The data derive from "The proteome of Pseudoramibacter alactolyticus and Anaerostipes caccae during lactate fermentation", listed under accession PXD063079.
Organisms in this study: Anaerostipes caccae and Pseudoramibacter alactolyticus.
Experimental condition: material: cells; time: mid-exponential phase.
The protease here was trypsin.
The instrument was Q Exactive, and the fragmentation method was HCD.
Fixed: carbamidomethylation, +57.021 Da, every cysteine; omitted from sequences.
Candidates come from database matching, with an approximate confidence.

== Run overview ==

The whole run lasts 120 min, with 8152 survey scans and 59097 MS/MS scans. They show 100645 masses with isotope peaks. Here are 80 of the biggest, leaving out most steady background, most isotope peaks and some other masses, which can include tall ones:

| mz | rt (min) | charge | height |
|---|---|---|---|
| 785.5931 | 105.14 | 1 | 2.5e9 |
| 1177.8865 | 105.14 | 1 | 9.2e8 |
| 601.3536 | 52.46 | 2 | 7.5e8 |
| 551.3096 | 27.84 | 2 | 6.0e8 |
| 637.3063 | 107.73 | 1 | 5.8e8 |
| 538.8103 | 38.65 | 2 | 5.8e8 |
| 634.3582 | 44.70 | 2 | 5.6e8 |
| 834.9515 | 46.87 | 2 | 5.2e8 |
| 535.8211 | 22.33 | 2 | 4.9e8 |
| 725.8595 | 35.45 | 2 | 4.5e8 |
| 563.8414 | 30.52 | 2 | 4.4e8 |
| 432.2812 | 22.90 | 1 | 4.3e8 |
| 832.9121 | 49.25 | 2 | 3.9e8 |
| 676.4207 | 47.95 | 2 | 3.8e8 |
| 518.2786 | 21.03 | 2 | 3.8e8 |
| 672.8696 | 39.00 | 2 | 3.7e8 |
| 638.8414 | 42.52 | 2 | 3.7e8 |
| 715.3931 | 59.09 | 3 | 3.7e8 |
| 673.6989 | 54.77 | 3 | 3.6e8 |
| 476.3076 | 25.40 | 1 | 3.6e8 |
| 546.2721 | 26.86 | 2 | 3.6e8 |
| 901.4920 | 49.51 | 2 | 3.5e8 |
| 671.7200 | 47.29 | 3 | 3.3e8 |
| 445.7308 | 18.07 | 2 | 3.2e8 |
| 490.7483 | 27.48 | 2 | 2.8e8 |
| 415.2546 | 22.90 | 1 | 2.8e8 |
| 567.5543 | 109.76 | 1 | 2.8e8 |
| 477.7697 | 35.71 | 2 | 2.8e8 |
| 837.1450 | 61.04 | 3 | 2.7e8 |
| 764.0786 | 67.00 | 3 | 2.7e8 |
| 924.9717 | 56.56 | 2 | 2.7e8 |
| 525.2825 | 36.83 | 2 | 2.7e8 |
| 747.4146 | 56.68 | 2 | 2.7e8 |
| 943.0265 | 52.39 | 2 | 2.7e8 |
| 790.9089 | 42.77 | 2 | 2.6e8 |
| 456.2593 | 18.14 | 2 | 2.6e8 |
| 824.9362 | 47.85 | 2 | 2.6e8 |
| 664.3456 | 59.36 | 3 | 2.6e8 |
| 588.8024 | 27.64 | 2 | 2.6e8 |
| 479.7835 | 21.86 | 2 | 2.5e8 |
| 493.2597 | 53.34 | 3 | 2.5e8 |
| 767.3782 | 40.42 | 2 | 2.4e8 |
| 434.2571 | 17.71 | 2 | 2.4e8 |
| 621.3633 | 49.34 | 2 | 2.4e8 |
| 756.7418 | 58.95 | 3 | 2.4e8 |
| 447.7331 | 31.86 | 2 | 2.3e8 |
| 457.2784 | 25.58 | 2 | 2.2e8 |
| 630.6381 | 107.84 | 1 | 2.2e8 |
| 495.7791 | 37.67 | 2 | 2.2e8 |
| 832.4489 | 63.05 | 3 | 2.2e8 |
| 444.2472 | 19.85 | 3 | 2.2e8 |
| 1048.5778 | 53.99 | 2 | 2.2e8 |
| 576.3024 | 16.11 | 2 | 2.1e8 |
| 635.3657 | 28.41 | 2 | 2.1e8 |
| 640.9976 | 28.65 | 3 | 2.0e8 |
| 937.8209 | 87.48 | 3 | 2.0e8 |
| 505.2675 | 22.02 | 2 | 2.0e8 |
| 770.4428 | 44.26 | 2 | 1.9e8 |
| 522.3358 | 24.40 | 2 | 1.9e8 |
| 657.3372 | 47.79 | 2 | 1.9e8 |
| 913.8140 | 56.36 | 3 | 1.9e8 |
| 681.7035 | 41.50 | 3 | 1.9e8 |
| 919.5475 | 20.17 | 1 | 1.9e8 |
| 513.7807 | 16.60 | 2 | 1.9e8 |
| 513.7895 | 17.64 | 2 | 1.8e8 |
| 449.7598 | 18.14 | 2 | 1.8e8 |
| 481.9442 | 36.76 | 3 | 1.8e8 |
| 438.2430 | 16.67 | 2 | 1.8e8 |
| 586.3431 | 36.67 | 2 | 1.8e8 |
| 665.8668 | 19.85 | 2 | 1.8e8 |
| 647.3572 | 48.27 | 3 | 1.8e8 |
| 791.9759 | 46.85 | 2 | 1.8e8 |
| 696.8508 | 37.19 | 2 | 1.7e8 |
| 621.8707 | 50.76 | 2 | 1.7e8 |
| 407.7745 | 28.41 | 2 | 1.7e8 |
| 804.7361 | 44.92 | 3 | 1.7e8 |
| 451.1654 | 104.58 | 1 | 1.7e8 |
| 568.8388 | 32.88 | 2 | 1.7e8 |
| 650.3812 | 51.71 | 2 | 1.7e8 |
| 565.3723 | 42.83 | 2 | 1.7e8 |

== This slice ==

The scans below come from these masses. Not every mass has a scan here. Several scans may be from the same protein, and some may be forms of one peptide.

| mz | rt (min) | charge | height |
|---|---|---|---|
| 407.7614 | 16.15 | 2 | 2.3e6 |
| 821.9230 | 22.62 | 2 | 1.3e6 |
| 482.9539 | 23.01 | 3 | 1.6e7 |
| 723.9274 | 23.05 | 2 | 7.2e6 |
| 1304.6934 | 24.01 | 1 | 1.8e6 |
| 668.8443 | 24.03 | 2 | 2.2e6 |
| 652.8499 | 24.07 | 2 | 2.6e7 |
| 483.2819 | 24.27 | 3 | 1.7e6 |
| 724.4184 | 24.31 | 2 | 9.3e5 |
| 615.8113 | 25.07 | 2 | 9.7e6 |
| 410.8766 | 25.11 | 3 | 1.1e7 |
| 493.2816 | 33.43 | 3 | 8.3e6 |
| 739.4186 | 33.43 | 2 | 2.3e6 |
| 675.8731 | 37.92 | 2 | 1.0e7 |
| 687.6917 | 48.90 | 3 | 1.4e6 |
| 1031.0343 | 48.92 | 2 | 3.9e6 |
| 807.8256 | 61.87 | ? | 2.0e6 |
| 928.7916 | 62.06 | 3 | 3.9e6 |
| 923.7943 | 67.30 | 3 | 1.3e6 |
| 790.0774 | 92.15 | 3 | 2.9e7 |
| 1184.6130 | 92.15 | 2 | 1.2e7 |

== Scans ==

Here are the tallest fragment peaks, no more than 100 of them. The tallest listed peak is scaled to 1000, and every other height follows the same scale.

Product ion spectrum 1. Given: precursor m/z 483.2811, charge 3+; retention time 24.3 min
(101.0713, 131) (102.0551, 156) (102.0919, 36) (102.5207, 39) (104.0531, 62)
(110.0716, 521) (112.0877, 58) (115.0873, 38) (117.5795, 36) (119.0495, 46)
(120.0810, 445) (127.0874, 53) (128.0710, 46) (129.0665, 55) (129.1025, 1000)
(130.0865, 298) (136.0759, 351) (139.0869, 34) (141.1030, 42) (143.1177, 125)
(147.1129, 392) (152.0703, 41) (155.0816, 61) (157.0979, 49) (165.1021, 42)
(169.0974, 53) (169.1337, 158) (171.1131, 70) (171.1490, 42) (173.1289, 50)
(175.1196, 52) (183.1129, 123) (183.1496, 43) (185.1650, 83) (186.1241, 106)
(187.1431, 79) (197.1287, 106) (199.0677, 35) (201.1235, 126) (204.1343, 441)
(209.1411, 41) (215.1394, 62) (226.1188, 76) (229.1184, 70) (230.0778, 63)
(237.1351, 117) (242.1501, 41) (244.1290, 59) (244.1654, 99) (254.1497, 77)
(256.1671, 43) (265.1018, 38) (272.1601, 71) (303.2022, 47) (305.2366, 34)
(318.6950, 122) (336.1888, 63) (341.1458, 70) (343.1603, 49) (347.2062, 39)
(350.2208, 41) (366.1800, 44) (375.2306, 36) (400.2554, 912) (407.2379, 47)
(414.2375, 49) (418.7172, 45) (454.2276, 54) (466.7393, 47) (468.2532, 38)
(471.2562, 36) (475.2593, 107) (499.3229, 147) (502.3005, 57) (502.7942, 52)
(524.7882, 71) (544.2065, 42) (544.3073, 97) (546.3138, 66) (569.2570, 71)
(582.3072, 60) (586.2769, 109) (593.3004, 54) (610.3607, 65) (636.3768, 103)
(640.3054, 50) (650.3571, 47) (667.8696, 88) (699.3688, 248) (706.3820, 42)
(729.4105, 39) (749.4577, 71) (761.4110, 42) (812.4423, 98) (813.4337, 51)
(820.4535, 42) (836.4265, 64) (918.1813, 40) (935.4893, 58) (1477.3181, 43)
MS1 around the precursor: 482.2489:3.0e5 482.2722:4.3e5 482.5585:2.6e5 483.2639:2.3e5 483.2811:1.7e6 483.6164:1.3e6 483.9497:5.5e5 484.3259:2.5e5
What it could be:
1) LDKNN(+0.98)IIHVPVGK (fairly confident, 85%)
2) LDKN(+0.98)NIIHVPVGK (doubtful, 15%)
Source protein: Large ribosomal subunit protein uL1 (rplA, B0MHB1, Anaerostipes caccae)
Fragment matches for the leading candidate:
ion	m/z
y1-H2O	129.1025
y4	400.2554
Imm-H	110.0716
y2	204.1343
y1	147.1129
y1-NH3	130.0865
b6	699.3688
internal VP-CO	169.1337
y5	499.3229
a2	201.1235
y6^2+	318.6950
internal HV	237.1351
b5	586.2769
b8^2+	475.2593
y2-H2O	186.1241
internal VP	197.1287
y6	636.3768
b7	812.4423
y12^2+	667.8696
internal PVG	254.1497
b9^2+	524.7882
b5-NH3	569.2570
y7	749.4577
b2	229.1184
y10^2+	546.3138
y11^2+	610.3607
internal NN(+0.98)	230.0778
internal DK	244.1290
b4-NH3	454.2276
internal NN(+0.98)I	343.1603
internal VG	157.0979
b8-NH3^2+	466.7393
y3	303.2022
internal IHV	350.2208
internal HV-CO	209.1411
y7^2+	375.2306
b4	471.2562

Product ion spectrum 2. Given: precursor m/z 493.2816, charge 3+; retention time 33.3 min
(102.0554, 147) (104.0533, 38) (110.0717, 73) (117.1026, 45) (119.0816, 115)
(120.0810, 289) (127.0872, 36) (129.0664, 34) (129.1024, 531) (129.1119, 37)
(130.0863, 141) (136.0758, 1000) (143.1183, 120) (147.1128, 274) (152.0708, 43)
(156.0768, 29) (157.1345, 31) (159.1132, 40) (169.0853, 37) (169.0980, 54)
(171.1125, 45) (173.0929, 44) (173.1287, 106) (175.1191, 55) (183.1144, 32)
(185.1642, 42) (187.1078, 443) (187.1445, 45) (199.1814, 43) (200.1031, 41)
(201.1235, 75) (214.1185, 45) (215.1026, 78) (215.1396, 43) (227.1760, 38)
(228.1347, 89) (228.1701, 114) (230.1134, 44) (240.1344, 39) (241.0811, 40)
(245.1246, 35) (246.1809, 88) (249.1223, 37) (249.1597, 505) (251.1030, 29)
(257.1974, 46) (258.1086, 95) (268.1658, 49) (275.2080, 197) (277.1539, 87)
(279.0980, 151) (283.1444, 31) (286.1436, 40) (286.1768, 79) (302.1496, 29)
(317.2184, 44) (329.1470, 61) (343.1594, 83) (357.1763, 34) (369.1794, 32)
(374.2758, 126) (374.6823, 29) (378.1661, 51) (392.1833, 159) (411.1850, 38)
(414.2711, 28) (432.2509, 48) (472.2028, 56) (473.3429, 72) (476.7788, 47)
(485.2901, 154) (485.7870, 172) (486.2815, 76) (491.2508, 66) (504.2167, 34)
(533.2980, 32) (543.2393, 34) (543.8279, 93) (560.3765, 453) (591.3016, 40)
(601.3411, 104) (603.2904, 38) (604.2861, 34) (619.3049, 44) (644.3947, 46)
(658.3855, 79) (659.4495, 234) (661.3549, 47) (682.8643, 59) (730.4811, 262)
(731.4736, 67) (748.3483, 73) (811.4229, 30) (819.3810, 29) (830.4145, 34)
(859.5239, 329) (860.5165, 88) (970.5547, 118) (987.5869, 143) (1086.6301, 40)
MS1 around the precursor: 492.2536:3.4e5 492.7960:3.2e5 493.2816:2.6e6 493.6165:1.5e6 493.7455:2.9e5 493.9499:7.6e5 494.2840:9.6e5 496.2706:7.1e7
What it could be:
1) LYDVQEAVSVVKK (confident, 99%)
Source protein: Large ribosomal subunit protein uL1 (rplA, B0MHB1, Anaerostipes caccae)
Fragment matches:
ion	m/z
Imm-Y	136.0758
y1-H2O	129.1024
a2	249.1597
y5	560.3765
internal VS	187.1078
y8	859.5239
y1	147.1128
y7	730.4811
y6	659.4495
y2	275.2080
y9-NH3^2+	485.7870
b3	392.1833
y9-H2O^2+	485.2901
internal YD	279.0980
Imm-E	102.0554
y9	987.5869
y1-NH3	130.0863
y3	374.2758
internal AV-CO	143.1183
y9-NH3	970.5547
internal VK	228.1701
y11^2+	601.3411
internal QE	258.1086
y10^2+	543.8279
internal VQ	228.1347
b2	277.1539
internal DVQ	343.1594
internal VSV	286.1768
internal DV	215.1026
b6	748.3483
y4	473.3429
b4	491.2508
internal QEA	329.1470
y12^2+	682.8643
internal DVQE	472.2028
internal VS-H2O	169.0980
internal YDV	378.1661
internal VSV-H2O	268.1658
y2-H2O	257.1974
internal AV	171.1125
b5	619.3049
internal QE-CO	230.1134
internal VS-CO	159.1132
internal VQE	357.1763
b7	819.3810
internal YD-CO	251.1030
internal SVVK	414.2711

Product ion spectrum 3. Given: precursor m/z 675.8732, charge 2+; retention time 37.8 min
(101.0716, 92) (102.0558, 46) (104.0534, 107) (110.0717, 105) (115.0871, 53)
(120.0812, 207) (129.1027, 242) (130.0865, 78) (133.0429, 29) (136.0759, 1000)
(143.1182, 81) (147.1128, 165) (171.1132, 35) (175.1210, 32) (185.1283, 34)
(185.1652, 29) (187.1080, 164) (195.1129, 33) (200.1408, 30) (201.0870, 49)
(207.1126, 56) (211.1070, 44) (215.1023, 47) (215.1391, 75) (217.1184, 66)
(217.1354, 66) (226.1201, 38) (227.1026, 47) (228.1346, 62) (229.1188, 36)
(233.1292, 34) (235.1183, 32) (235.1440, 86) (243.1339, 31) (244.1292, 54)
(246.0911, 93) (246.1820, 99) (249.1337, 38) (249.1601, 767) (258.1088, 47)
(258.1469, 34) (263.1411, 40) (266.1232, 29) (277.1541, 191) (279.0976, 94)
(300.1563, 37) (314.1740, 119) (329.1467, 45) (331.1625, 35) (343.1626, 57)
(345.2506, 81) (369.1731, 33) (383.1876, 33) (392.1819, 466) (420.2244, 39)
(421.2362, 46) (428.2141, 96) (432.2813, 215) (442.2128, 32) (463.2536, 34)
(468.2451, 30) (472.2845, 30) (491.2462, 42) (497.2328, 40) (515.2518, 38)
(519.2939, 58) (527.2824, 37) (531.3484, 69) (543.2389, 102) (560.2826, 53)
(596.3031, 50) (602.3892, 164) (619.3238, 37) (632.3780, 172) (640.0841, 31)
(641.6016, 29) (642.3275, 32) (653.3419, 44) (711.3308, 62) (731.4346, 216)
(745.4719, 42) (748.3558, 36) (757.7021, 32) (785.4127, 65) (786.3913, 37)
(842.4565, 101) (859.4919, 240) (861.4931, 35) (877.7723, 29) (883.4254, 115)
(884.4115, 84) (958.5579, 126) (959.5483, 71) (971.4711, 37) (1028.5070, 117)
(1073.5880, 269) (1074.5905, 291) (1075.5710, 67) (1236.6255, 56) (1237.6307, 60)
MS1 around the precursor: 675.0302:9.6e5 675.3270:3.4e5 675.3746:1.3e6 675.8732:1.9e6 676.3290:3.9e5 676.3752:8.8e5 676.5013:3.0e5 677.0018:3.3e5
What it could be:
1) LYDVQEAVSVVK as its M+1 isotope (confident, 99%)
Source protein: Large ribosomal subunit protein uL1 (rplA, B0MHB1, Anaerostipes caccae)
Fragment matches:
ion	m/z
Imm-Y	136.0759
a2	249.1601
b3	392.1819
y10 iso1	1074.5905
y10	1073.5880
y1-H2O	129.1027
y8	859.4919
y7	731.4346
y4	432.2813
b2	277.1541
y1	147.1128
y6	602.3892
internal VS	187.1080
y9	958.5579
y8-NH3	842.4565
y2	246.1820
internal VQEA	428.2141
internal YD	279.0976
Imm-Q	101.0716
y3	345.2506
internal AV-CO	143.1182
y1-NH3	130.0865
y5	531.3484
internal VQ	228.1346
internal DVQ	343.1626
internal EA	201.0870
internal QE	258.1088
internal DV	215.1023
Imm-E	102.0558
y8-H2O^2+	421.2362
internal QEA	329.1467
b4	491.2462
internal EAV	300.1563
b6	748.3558
internal AV	171.1132
a4	463.2536
internal AVS	258.1469
internal VQ-CO	200.1408

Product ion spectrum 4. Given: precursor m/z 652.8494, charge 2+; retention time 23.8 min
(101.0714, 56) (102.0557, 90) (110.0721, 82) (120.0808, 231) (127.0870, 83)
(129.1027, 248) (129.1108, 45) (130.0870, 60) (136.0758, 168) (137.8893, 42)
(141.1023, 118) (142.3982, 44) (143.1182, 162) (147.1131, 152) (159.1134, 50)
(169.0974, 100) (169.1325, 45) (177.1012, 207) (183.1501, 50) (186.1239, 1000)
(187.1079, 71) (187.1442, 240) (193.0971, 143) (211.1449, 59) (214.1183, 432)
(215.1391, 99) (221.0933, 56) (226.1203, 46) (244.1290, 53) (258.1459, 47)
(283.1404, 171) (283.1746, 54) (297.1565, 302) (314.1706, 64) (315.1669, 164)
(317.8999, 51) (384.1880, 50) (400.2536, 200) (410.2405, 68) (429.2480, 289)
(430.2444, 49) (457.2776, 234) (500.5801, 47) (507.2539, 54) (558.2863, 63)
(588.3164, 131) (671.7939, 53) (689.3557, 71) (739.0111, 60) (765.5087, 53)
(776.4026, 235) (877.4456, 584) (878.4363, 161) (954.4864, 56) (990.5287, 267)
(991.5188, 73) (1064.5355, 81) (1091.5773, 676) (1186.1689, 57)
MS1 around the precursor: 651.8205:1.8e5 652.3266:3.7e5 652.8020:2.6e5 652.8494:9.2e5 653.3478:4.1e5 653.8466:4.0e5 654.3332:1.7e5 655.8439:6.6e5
What it could be:
1) NVTITSTMGPGVK (confident, 99%)
Source protein: Large ribosomal subunit protein uL1 (rplA, B0MHB1, Anaerostipes caccae)
Fragment matches:
ion	m/z
a2	186.1239
y11	1091.5773
y9	877.4456
b2	214.1183
b3-H2O	297.1565
y10	990.5287
y1-H2O	129.1027
internal TI-CO	187.1442
y8	776.4026
y5	457.2776
y4	400.2536
b3	315.1669
y1	147.1131
y6	588.3164
internal TI	215.1391
b4-H2O	410.2405
y1-NH3	130.0870

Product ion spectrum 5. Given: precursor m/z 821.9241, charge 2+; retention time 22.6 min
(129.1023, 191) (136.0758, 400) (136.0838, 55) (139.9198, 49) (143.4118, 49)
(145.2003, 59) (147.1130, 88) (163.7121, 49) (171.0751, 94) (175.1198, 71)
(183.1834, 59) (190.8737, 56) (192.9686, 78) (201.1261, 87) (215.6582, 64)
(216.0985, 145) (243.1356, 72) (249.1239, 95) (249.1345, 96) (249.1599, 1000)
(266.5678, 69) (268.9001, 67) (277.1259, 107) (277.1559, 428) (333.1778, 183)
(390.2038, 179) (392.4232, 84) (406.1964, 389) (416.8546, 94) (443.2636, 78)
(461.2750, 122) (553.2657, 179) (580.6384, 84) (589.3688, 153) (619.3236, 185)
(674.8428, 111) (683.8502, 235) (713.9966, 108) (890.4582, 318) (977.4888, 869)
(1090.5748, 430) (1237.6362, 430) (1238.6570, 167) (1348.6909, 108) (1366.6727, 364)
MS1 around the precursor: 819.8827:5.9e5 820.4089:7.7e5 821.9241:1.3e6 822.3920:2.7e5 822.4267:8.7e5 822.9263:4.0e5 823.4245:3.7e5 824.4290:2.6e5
What it could be:
1) YIEFLSGEDKKGEK (confident, 99%)
Source protein: Cell shape-determining protein MreB (mreB, B0MHP8, Anaerostipes caccae)
Fragment matches:
ion	m/z
a2	249.1599
y9	977.4888
y11	1237.6362
y10	1090.5748
b2	277.1559
Imm-Y	136.0758
b3	406.1964
y12	1366.6727
y8	890.4582
y12^2+	683.8502
y1-H2O	129.1023
y11^2+	619.3236
y3	333.1778
b4	553.2657
internal IEF	390.2038
y5	589.3688
y4	461.2750
y12-H2O^2+	674.8428
y12-H2O	1348.6909
y1	147.1130
y4-H2O	443.2636
internal IE	243.1356

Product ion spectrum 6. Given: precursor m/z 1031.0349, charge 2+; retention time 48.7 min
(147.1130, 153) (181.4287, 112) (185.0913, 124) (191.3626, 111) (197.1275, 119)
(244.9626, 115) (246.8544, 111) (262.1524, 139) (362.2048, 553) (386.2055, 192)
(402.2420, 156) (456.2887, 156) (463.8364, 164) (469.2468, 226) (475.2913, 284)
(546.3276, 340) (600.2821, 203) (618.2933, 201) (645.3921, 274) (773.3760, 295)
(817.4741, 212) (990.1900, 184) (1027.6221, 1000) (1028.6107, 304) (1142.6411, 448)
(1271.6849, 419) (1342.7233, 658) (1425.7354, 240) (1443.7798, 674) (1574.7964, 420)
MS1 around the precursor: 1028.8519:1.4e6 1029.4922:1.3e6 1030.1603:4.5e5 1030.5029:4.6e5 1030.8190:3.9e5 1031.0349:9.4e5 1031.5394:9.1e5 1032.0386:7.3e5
What it could be:
1) TGINTMTAEDPLTAVAIGTGK (confident, 99%)
Source protein: Cell shape-determining protein MreB (mreB, B0MHP8, Anaerostipes caccae)
Fragment matches:
ion	m/z
y11	1027.6221
y15	1443.7798
y14	1342.7233
y4	362.2048
y12	1142.6411
y16	1574.7964
y13	1271.6849
y6	546.3276
y5	475.2913
y7	645.3921
y15-H2O	1425.7354
b5-H2O	469.2468
y9	817.4741
b6-H2O	600.2821
b6	618.2933
b4	386.2055
y1	147.1130

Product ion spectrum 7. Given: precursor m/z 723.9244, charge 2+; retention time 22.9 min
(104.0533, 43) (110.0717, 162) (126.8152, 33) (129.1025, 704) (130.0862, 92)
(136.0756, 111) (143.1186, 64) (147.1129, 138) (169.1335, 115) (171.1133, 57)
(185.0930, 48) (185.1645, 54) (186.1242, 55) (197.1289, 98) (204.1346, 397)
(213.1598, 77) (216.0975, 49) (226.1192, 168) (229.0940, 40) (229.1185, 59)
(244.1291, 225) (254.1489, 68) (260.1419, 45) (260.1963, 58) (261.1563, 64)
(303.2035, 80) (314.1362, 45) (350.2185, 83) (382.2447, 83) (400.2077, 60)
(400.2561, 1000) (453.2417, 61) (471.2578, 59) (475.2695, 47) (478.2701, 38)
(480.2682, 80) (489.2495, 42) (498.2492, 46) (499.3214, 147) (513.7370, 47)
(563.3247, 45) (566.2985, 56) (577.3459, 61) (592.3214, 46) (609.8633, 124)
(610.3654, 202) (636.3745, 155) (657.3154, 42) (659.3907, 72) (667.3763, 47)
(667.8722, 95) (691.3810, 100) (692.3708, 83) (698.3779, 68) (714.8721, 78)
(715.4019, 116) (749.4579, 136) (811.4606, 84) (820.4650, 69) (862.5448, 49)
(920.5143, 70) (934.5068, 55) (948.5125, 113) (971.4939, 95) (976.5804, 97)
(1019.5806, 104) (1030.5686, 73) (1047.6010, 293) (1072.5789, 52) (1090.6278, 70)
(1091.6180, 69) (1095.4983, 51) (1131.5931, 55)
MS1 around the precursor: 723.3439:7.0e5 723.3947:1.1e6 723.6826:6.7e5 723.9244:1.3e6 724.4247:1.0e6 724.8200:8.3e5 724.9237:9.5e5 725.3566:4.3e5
Compared with scan 1, the neutral mass is about 0.99 Da lighter. The peaks in common include scan 1's b4, y1, y2, y3, y4, y5, y6 and y7. Moved by the same mass, divided by the ion's charge: scan 1's b6 to 698.3779, b7 to 811.4606, y11^2+ to 609.8633, y12^2+ to 667.3763.
What it could be:
1) LDKNNIIHVPVGK (confident, 99%)
Source protein: Large ribosomal subunit protein uL1 (rplA, B0MHB1, Anaerostipes caccae)
Fragment matches:
ion	m/z
y4	400.2561
y1-H2O	129.1025
y2	204.1346
b9	1047.6010
internal DK	244.1291
Imm-H	110.0717
y6	636.3745
y5	499.3214
y1	147.1129
y7	749.4579
y11^2+	609.8633
precursor-NH3^2+	715.4019
internal VP-CO	169.1335
b8	948.5125
internal VP	197.1289
y9	976.5804
y1-NH3	130.0862
b7	811.4606
internal IHV	350.2185
y4-H2O	382.2447
y3	303.2035
b9-NH3	1030.5686
y10	1090.6278
b6	698.3779
internal PVG	254.1489
b4-H2O	453.2417
b4	471.2578
b2	229.1185
y2-H2O	186.1242
y8	862.5448
y12^2+	667.3763
internal NIIH	478.2701

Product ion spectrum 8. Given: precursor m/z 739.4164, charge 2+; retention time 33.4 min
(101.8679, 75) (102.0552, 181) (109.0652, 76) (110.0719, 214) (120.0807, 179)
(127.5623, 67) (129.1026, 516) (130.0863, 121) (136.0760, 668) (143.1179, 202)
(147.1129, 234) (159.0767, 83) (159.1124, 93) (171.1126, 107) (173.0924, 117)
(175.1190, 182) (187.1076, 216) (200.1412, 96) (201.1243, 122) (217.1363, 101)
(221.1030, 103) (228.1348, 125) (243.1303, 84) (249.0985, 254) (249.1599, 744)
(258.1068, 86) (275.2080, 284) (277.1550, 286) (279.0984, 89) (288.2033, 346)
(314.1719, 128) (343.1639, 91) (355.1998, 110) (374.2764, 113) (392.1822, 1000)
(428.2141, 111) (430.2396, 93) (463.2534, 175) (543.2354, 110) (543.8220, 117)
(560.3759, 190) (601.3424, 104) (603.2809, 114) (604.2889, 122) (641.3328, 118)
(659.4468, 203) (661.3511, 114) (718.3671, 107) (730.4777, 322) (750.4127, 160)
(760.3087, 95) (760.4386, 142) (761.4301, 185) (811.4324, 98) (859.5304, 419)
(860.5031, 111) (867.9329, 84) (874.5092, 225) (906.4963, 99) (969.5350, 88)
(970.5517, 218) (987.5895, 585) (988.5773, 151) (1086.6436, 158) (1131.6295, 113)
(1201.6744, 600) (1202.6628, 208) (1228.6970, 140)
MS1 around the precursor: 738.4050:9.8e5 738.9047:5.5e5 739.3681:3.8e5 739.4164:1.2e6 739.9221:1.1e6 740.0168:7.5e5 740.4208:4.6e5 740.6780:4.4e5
Same neutral mass as scan 2, in a different charge state and at about the same time. Shared peaks include scan 2's y3, y5, y6, y7, y8, y9, y10^2+ and y11^2+.
What it could be:
1) LYDVQEAVSVVKK (confident, 99%)
Source protein: Large ribosomal subunit protein uL1 (rplA, B0MHB1, Anaerostipes caccae)
Fragment matches:
ion	m/z
b3	392.1822
a2	249.1599
Imm-Y	136.0760
y11	1201.6744
y9	987.5895
y1-H2O	129.1026
y8	859.5304
y7	730.4777
b2	277.1550
y2	275.2080
y1	147.1129
y9-NH3	970.5517
internal VS	187.1076
y6	659.4468
internal AV-CO	143.1179
y5	560.3759
Imm-E	102.0552
y10	1086.6436
internal VQ	228.1348
y1-NH3	130.0863
y10^2+	543.8220
y3	374.2764
internal VQEA	428.2141
internal AV	171.1126
y11^2+	601.3424
internal VQ-CO	200.1412
internal VS-CO	159.1124
internal DVQ	343.1639
internal YD	279.0984
internal QE	258.1068

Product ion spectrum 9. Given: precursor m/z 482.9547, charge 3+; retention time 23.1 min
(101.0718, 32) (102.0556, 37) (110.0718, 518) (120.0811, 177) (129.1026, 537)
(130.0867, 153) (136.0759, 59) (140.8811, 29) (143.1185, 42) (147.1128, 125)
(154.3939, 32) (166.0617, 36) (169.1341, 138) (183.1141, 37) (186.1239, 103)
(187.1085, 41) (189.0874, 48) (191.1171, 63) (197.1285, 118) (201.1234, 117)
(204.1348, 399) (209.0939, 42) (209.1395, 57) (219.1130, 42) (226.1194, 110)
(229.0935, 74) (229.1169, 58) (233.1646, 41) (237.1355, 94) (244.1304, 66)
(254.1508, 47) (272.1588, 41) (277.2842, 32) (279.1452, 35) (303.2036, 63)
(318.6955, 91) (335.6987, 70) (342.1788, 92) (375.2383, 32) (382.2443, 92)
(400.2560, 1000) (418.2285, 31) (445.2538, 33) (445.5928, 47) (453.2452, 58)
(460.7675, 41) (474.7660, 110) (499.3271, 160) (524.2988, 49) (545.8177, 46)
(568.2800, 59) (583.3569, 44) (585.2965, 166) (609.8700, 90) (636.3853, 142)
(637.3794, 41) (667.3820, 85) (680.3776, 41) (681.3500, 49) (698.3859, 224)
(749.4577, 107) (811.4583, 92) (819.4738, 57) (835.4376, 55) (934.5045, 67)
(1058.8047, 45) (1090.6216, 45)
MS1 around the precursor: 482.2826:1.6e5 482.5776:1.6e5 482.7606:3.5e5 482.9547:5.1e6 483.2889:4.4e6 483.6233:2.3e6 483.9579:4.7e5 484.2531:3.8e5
Same neutral mass as scan 7, in a different charge state and at about the same time. Shared peaks include scan 7's y3, y4, y5, y6, y7, y10, y11^2+ and y12^2+.
What it could be:
1) LDKNNIIHVPVGK (confident, 99%)
Source protein: Large ribosomal subunit protein uL1 (rplA, B0MHB1, Anaerostipes caccae)
Fragment matches:
ion	m/z
y4	400.2560
y1-H2O	129.1026
Imm-H	110.0718
y2	204.1348
b6	698.3859
b5	585.2965
y5	499.3271
y1-NH3	130.0867
y6	636.3853
internal VP-CO	169.1341
y1	147.1128
internal VP	197.1285
a2	201.1234
b8^2+	474.7660
y7	749.4577
y2-H2O	186.1239
internal HV	237.1355
internal NNI	342.1788
y4-H2O	382.2443
b7	811.4583
y6^2+	318.6955
y11^2+	609.8700
y12^2+	667.3820
internal NN	229.0935
internal DK	244.1304
y3	303.2036
b5-NH3	568.2800
b2	229.1169
b4-H2O	453.2452
internal HV-CO	209.1395
b6-NH3	681.3500
b9^2+	524.2988
internal PVG	254.1508
y10^2+	545.8177
y10	1090.6216
y2-NH3	187.1085
b6-H2O	680.3776
y7^2+	375.2383

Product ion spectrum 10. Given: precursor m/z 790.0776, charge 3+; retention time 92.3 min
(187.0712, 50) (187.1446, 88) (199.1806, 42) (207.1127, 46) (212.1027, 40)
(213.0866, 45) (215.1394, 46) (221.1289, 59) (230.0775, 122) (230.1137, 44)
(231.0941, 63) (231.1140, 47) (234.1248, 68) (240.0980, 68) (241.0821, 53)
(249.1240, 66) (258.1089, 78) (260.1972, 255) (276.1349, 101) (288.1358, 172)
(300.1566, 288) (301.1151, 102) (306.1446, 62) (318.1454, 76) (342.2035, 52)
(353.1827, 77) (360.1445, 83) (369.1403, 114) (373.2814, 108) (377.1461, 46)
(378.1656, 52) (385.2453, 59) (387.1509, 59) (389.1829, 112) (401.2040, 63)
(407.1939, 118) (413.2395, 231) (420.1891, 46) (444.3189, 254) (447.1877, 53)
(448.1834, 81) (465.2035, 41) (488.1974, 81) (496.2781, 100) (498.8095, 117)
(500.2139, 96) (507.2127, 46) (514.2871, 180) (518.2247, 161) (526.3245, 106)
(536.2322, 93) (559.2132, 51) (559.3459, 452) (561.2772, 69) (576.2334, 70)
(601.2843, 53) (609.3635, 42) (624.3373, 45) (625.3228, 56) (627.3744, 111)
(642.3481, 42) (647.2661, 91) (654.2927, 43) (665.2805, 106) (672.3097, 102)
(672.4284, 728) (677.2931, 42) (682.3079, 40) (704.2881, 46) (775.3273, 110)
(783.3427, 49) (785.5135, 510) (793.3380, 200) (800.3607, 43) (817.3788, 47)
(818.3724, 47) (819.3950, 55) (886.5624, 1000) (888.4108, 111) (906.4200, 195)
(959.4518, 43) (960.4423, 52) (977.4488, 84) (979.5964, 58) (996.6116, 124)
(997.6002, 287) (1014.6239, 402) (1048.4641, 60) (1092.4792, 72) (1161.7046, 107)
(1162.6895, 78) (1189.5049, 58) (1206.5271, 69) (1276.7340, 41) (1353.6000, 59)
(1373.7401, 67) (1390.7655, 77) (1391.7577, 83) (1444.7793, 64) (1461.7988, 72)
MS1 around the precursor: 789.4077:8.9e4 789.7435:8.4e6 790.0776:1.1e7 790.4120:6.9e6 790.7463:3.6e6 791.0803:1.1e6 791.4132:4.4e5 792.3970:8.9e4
What it could be:
1) ASFTEEQLADNFQTLIDAIIK as its M+1 isotope (confident, 99%)
Source protein: Large ribosomal subunit protein uL1 (rplA, B0MHB1, Anaerostipes caccae)
Fragment matches:
ion	m/z
y8	886.5624
y6	672.4284
y7	785.5135
y5	559.3459
y9	1014.6239
internal LAD	300.1566
y9-NH3	997.6002
y2	260.1972
y4	444.3189
internal LIDA	413.2395
b7	793.3380
b8	906.4200
b3-H2O	288.1358
b5-H2O	518.2247
y9-H2O	996.6116
internal DN	230.0775
b4	407.1939
y9-H2O^2+	498.8095
internal EEQ-H2O	369.1403
b4-H2O	389.1829
b8-H2O	888.4108
b7-H2O	775.3273
y3	373.2814
b6	665.2805
internal ADN	301.1151
internal FQ	276.1349
b5	536.2322
b6-H2O	647.2661
y3^2+	187.1446
b9	977.4488
y12 iso1	1391.7577
internal ADNF	448.1834
internal TEEQ	488.1974
internal EQ	258.1089
y12	1390.7655
y13	1461.7988
b10	1092.4792
b11	1206.5271
internal EQ-H2O	240.0980
y12-NH3	1373.7401
internal FT	249.1240
y13-NH3	1444.7793
b3	306.1446
internal EEQ	387.1509
b12	1353.6000
internal FT-CO	221.1289
b11-NH3	1189.5049
internal LID	342.2035
b9-NH3	960.4423
internal FTE	378.1656
internal AD	187.0712
internal FT-H2O	231.1140
internal FTEE	507.2127
internal TL	215.1394
internal DNF	377.1461
internal QT	230.1137
b9-H2O	959.4518
internal QT-H2O	212.1027

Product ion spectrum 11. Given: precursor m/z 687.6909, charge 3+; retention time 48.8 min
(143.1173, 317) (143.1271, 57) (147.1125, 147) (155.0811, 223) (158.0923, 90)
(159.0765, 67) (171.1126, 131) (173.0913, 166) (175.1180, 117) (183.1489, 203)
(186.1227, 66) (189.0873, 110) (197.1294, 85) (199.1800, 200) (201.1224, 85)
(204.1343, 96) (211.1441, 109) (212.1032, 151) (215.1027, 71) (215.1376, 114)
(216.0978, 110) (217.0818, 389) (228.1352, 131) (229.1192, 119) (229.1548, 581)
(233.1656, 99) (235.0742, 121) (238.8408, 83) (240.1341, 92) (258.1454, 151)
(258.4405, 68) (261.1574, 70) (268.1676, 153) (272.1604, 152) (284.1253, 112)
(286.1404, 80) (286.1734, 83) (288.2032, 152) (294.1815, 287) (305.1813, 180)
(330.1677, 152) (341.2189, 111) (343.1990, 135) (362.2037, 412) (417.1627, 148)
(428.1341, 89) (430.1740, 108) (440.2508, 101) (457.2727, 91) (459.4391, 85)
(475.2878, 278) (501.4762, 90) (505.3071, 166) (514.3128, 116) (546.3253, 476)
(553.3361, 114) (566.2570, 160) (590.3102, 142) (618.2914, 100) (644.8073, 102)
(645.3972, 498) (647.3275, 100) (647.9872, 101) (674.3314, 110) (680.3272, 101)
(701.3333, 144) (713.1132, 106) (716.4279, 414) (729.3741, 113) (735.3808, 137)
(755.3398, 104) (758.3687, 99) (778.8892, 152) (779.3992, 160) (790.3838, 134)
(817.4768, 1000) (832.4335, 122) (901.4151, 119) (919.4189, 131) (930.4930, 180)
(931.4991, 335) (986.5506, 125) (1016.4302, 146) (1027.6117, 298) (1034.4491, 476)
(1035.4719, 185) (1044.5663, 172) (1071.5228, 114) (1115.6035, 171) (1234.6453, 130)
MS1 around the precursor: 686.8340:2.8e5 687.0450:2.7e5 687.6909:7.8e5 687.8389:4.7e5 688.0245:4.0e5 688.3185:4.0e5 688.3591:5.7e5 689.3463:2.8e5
Same neutral mass as scan 6, at another charge and at about the same time. The peaks in common include scan 6's b6, y1, y4, y5, y6, y7, y9 and y11.
What it could be:
1) TGINTMTAEDPLTAVAIGTGK (confident, 99%)
Source protein: Cell shape-determining protein MreB (mreB, B0MHP8, Anaerostipes caccae)
Fragment matches:
ion	m/z
y9	817.4768
y7	645.3972
y6	546.3253
b10	1034.4491
y8	716.4279
y4	362.2037
internal GI-CO	143.1173
y11	1027.6117
y5	475.2878
internal PL-CO	183.1489
y3	305.1813
y11-H2O^2+	505.3071
y4-NH3^2+	173.0913
y16-NH3^2+	779.3992
b3	272.1604
internal TAED	417.1627
y1	147.1125
b10-H2O	1016.4302
b7-H2O	701.3333
internal TAVA	343.1990
b8	790.3838
internal GI	171.1126
b9	919.4189
internal IN	228.1352
b9-H2O	901.4151
y11^2+	514.3128
internal PLTAVA	553.3361
internal LT	215.1376
internal VAIG	341.2189
internal NT	216.0978
internal PL	211.1441
b6	618.2914
y2	204.1343
y5-H2O	457.2727
internal LT-H2O	197.1294
b2	159.0765
y2-H2O	186.1227

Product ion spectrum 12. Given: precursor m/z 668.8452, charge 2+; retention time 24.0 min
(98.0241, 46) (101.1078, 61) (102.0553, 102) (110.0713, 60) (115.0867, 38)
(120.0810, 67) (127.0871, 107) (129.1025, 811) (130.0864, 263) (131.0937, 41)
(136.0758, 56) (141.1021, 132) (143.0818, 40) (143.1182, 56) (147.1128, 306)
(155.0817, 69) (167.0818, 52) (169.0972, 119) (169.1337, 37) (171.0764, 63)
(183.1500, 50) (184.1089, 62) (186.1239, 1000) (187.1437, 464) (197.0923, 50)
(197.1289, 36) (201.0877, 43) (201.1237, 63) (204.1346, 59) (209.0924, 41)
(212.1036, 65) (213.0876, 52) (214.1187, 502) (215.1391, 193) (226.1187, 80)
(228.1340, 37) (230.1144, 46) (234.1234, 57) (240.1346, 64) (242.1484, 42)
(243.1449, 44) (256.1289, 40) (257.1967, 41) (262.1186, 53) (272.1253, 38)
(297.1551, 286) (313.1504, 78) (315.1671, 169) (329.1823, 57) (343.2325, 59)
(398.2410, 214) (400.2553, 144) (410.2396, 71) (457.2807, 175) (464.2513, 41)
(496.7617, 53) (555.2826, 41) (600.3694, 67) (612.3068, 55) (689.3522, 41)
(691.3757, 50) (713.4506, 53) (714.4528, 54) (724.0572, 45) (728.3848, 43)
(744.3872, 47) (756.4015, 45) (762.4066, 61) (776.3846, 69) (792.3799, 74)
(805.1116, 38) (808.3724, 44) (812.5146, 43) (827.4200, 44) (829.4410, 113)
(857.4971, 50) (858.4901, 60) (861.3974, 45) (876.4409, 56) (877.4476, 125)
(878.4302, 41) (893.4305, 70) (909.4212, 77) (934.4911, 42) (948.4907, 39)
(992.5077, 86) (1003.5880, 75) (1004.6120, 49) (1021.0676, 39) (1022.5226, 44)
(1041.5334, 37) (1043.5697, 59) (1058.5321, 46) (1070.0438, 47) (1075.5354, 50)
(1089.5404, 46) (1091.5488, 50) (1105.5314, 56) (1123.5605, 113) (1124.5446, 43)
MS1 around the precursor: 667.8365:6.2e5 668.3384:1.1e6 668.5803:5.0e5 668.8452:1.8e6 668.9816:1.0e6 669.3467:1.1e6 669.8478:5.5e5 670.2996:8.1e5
Relative to scan 4, this peptide measures about 31.99 Da heavier. Shared peaks include scan 4's b2, b3, y1, y4 and y5. Shifted by that mass: scan 4's y9 to 909.4212, y10 to 1022.5226, y11 to 1123.5605.
What it could be:
1) NVTITSTM(+31.99)GPGVK (leaning, 80%)
2) another sequence or form (doubtful, 20%)
Source protein: Large ribosomal subunit protein uL1 (rplA, B0MHB1, Anaerostipes caccae), if the peptide is right
Fragment matches:
ion	m/z
a2	186.1239
y1-H2O	129.1025
b2	214.1187
y1	147.1128
b3-H2O	297.1551
y1-NH3	130.0864
y5	457.2807
b3	315.1671
y4	400.2553
y11	1123.5605
y9	909.4212
b4-H2O	410.2396
internal GPG	212.1036
Imm-K	101.1078
b2-NH3	197.0923
y8	808.3724
y10	1022.5226

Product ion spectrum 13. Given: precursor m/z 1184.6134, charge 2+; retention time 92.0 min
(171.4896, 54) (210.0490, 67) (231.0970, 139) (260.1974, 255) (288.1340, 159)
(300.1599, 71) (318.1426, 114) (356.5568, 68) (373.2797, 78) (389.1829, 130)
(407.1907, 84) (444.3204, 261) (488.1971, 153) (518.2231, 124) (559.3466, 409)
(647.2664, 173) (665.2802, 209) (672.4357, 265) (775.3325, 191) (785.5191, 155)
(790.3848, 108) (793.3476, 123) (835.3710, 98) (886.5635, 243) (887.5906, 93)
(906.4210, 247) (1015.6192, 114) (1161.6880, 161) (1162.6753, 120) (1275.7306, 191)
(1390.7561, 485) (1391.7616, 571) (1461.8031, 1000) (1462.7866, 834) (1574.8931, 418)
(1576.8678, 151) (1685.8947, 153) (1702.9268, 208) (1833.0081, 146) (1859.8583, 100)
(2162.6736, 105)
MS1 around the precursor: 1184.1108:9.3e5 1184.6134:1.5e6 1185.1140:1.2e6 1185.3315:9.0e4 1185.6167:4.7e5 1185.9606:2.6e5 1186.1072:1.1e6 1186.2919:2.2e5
What it could be:
1) ASFTEEQLADNFQTLIDAIIK as its M+1 isotope (confident, 99%)
Source protein: Large ribosomal subunit protein uL1 (rplA, B0MHB1, Anaerostipes caccae)
Fragment matches:
ion	m/z
y13	1461.8031
y12 iso1	1391.7616
y12	1390.7561
y14	1574.8931
y5	559.3466
y6	672.4357
y4	444.3204
y2	260.1974
b8	906.4210
y8	886.5635
b6	665.2802
y15	1702.9268
b7-H2O	775.3325
y11	1275.7306
b6-H2O	647.2664
y10	1161.6880
b3-H2O	288.1340
y7	785.5191
y15-NH3	1685.8947
internal TEEQ	488.1971
internal TE	231.0970
b4-H2O	389.1829
b5-H2O	518.2231
b7	793.3476
b4	407.1907
y3	373.2797

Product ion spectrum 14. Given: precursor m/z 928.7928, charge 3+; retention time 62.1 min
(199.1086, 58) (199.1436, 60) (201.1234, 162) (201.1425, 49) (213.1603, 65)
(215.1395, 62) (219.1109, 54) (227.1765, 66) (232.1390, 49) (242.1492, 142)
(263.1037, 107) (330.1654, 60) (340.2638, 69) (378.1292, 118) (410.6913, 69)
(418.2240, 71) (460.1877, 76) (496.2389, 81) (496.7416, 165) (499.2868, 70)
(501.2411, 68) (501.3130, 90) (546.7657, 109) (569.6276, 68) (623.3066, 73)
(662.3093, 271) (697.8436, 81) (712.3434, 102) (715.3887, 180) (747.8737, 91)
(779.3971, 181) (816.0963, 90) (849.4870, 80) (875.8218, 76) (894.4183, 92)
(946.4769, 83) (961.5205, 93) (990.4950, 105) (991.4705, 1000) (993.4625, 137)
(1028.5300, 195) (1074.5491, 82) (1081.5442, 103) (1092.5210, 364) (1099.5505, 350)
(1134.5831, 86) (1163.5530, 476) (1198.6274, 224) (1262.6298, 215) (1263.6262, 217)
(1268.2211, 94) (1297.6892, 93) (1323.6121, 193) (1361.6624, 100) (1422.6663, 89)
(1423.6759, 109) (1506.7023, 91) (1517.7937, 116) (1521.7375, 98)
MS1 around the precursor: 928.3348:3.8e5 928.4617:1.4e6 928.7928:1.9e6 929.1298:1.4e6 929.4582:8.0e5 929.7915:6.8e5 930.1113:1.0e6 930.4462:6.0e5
What it could be:
1) IQKENWFDFDVVVATPDMM(+15.99)GIVGR as its M+1 isotope (tentative, 60%)
2) IQKENWFDFDVVVATPDM(+15.99)MGIVGR as its M+1 isotope (doubtful, 35%)
Source protein: Large ribosomal subunit protein uL1 (rplA, B0MHB1, Anaerostipes caccae)
Fragment matches for the leading candidate:
ion	m/z
y9	991.4705
y11	1163.5530
y10	1092.5210
y11-CH4SO	1099.5505
b10^2+	662.3093
y12-CH4SO	1198.6274
y12 iso1	1263.6262
y12	1262.6298
b10	1323.6121
y7	779.3971
y7-CH4SO	715.3887
y9^2+ iso1	496.7416
b2	242.1492
internal DFD	378.1292
b11 iso1	1423.6759
y10^2+	546.7657
internal FD	263.1037
b12	1521.7375
y13-CH4SO	1297.6892
y8	894.4183
y5	501.3130
b11	1422.6663
b7	946.4769
y9^2+	496.2389
y12-NH3^2+	623.3066
b4	499.2868
internal IV	213.1603
internal VV	199.1436
internal TP	199.1086
y2	232.1390

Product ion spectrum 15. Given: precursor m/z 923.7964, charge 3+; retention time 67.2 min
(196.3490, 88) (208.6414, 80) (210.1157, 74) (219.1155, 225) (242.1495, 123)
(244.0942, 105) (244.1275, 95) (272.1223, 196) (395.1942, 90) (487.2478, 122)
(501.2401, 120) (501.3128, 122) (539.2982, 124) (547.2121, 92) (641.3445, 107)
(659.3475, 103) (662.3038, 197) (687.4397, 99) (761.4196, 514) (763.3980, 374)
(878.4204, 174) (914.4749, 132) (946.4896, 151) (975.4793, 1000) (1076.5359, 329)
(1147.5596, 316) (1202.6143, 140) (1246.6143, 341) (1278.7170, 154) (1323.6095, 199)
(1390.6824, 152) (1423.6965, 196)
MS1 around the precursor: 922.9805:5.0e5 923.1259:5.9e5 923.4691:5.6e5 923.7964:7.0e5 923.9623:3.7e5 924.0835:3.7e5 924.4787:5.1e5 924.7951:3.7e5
What it could be:
1) IQKENWFDFDVVVATPDMMGIVGR as its M+2 isotope (fairly confident, 90%)
Source protein: Large ribosomal subunit protein uL1 (rplA, B0MHB1, Anaerostipes caccae)
Fragment matches:
ion	m/z
y9	975.4793
y7	763.3980
y12	1246.6143
y10	1076.5359
y11	1147.5596
b10	1323.6095
b10^2+	662.3038
y8	878.4204
b7	946.4896
b2	242.1495
y5	501.3128
internal EN	244.0942

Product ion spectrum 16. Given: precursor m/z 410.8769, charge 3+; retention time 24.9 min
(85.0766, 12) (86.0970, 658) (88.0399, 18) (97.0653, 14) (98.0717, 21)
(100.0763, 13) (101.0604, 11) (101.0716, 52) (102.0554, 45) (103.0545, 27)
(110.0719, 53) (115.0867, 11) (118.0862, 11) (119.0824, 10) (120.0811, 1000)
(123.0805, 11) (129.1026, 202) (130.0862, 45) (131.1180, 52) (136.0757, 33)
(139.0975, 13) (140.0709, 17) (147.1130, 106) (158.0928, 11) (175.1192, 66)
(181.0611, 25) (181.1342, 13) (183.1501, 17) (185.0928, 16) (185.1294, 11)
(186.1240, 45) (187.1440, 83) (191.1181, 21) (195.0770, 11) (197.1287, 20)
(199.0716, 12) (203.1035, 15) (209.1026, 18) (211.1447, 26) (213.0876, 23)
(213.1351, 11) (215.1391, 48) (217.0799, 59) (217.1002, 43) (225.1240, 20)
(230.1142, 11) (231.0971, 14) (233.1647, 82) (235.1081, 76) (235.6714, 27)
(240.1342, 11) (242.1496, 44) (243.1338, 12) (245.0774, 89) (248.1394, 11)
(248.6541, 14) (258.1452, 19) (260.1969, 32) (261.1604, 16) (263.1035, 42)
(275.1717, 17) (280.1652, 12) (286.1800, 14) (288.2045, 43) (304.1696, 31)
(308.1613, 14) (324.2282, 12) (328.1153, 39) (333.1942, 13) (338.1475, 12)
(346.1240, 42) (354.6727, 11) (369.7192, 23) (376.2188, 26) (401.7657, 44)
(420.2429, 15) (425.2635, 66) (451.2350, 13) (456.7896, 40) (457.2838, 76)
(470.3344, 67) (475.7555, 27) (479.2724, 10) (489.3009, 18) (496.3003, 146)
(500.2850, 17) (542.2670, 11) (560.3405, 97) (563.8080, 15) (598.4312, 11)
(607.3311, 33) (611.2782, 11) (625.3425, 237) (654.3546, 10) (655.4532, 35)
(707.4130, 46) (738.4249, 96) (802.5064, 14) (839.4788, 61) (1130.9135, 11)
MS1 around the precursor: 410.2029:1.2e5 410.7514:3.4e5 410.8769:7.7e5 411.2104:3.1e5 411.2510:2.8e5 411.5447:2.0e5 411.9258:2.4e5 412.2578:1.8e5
What it could be:
1) FDETIEAHLR (confident, 99%)
Source protein: Large ribosomal subunit protein uL1 (rplA, B0MHB1, Anaerostipes caccae)
Fragment matches:
ion	m/z
Imm-F	120.0811
Imm-L/I	86.0970
y5	625.3425
y4	496.3003
y6	738.4249
internal DE	245.0774
internal TI-CO	187.1440
a2	235.1081
y1	175.1192
y3	425.2635
y7	839.4788
Imm-H	110.0719
internal TI	215.1391
Imm-E	102.0554
y2	288.2045
internal DET	346.1240
b2	263.1035
internal DET-H2O	328.1153
y5-H2O	607.3311
y5-H2O^2+	304.1696
y8-H2O^2+	475.7555
internal ET-H2O	213.0876
y6^2+	369.7192
internal TI-H2O	197.1287
internal IE-H2O	225.1240
internal AH	209.1026
Imm-D	88.0399
internal ET-CO	203.1035
y7^2+	420.2429
y4^2+	248.6541
internal ET	231.0971
internal IEAH	451.2350
internal EAH	338.1475
internal IE	243.1338
y1-NH3	158.0928
y3^2+	213.1351
y4-NH3	479.2724
Likely also present: LFALTQK/2 at m/z 410.75, with y1 147.1130, b2 261.1604, y2 275.1717, y3 376.2188, y4 489.3009, y5 560.3405, y6 707.4130

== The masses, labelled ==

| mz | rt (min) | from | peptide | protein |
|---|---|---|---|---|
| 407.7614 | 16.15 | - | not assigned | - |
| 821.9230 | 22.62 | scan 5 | YIEFLSGEDKKGEK | mreB |
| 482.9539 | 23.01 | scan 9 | LDKNNIIHVPVGK | rplA |
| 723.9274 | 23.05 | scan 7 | LDKNNIIHVPVGK | rplA |
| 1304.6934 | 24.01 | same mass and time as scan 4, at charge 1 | NVTITSTMGPGVK | rplA |
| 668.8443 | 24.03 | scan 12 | NVTITSTM(+31.99)GPGVK (uncertain) | rplA, if the peptide is right |
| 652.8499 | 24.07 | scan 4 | NVTITSTMGPGVK | rplA |
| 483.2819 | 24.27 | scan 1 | LDKNN(+0.98)IIHVPVGK (site uncertain) | rplA |
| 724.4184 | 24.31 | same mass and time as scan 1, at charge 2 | LDKNN(+0.98)IIHVPVGK (site uncertain) | rplA |
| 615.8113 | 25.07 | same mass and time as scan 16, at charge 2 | FDETIEAHLR | rplA |
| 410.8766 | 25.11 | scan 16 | FDETIEAHLR | rplA |
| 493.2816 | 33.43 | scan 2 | LYDVQEAVSVVKK | rplA |
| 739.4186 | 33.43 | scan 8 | LYDVQEAVSVVKK | rplA |
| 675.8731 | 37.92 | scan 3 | LYDVQEAVSVVK as its M+1 isotope | rplA |
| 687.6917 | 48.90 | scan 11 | TGINTMTAEDPLTAVAIGTGK | mreB |
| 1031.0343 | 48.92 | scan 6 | TGINTMTAEDPLTAVAIGTGK | mreB |
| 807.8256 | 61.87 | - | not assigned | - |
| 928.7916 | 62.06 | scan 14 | IQKENWFDFDVVVATPDMM(+15.99)GIVGR as its M+1 isotope (site uncertain) | rplA |
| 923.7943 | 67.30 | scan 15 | IQKENWFDFDVVVATPDMMGIVGR as its M+2 isotope | rplA |
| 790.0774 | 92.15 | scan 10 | ASFTEEQLADNFQTLIDAIIK as its M+1 isotope | rplA |
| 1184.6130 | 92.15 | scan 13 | ASFTEEQLADNFQTLIDAIIK as its M+1 isotope | rplA |

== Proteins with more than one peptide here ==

- Scans 1, 2, 3, 4, 7, 8, 9, 10, 13, 14, 15 and 16: 7 peptides of Large ribosomal subunit protein uL1 (rplA, B0MHB1, Anaerostipes caccae). These scans cover residues 27-39, 45-54, 111-134, 173-206 and 219-231 of its 238 residues. Scan 12 may belong here too.
- Scans 5, 6 and 11: 2 peptides of Cell shape-determining protein MreB (mreB, B0MHP8, Anaerostipes caccae). These scans cover residues 300-334 of its 334 residues.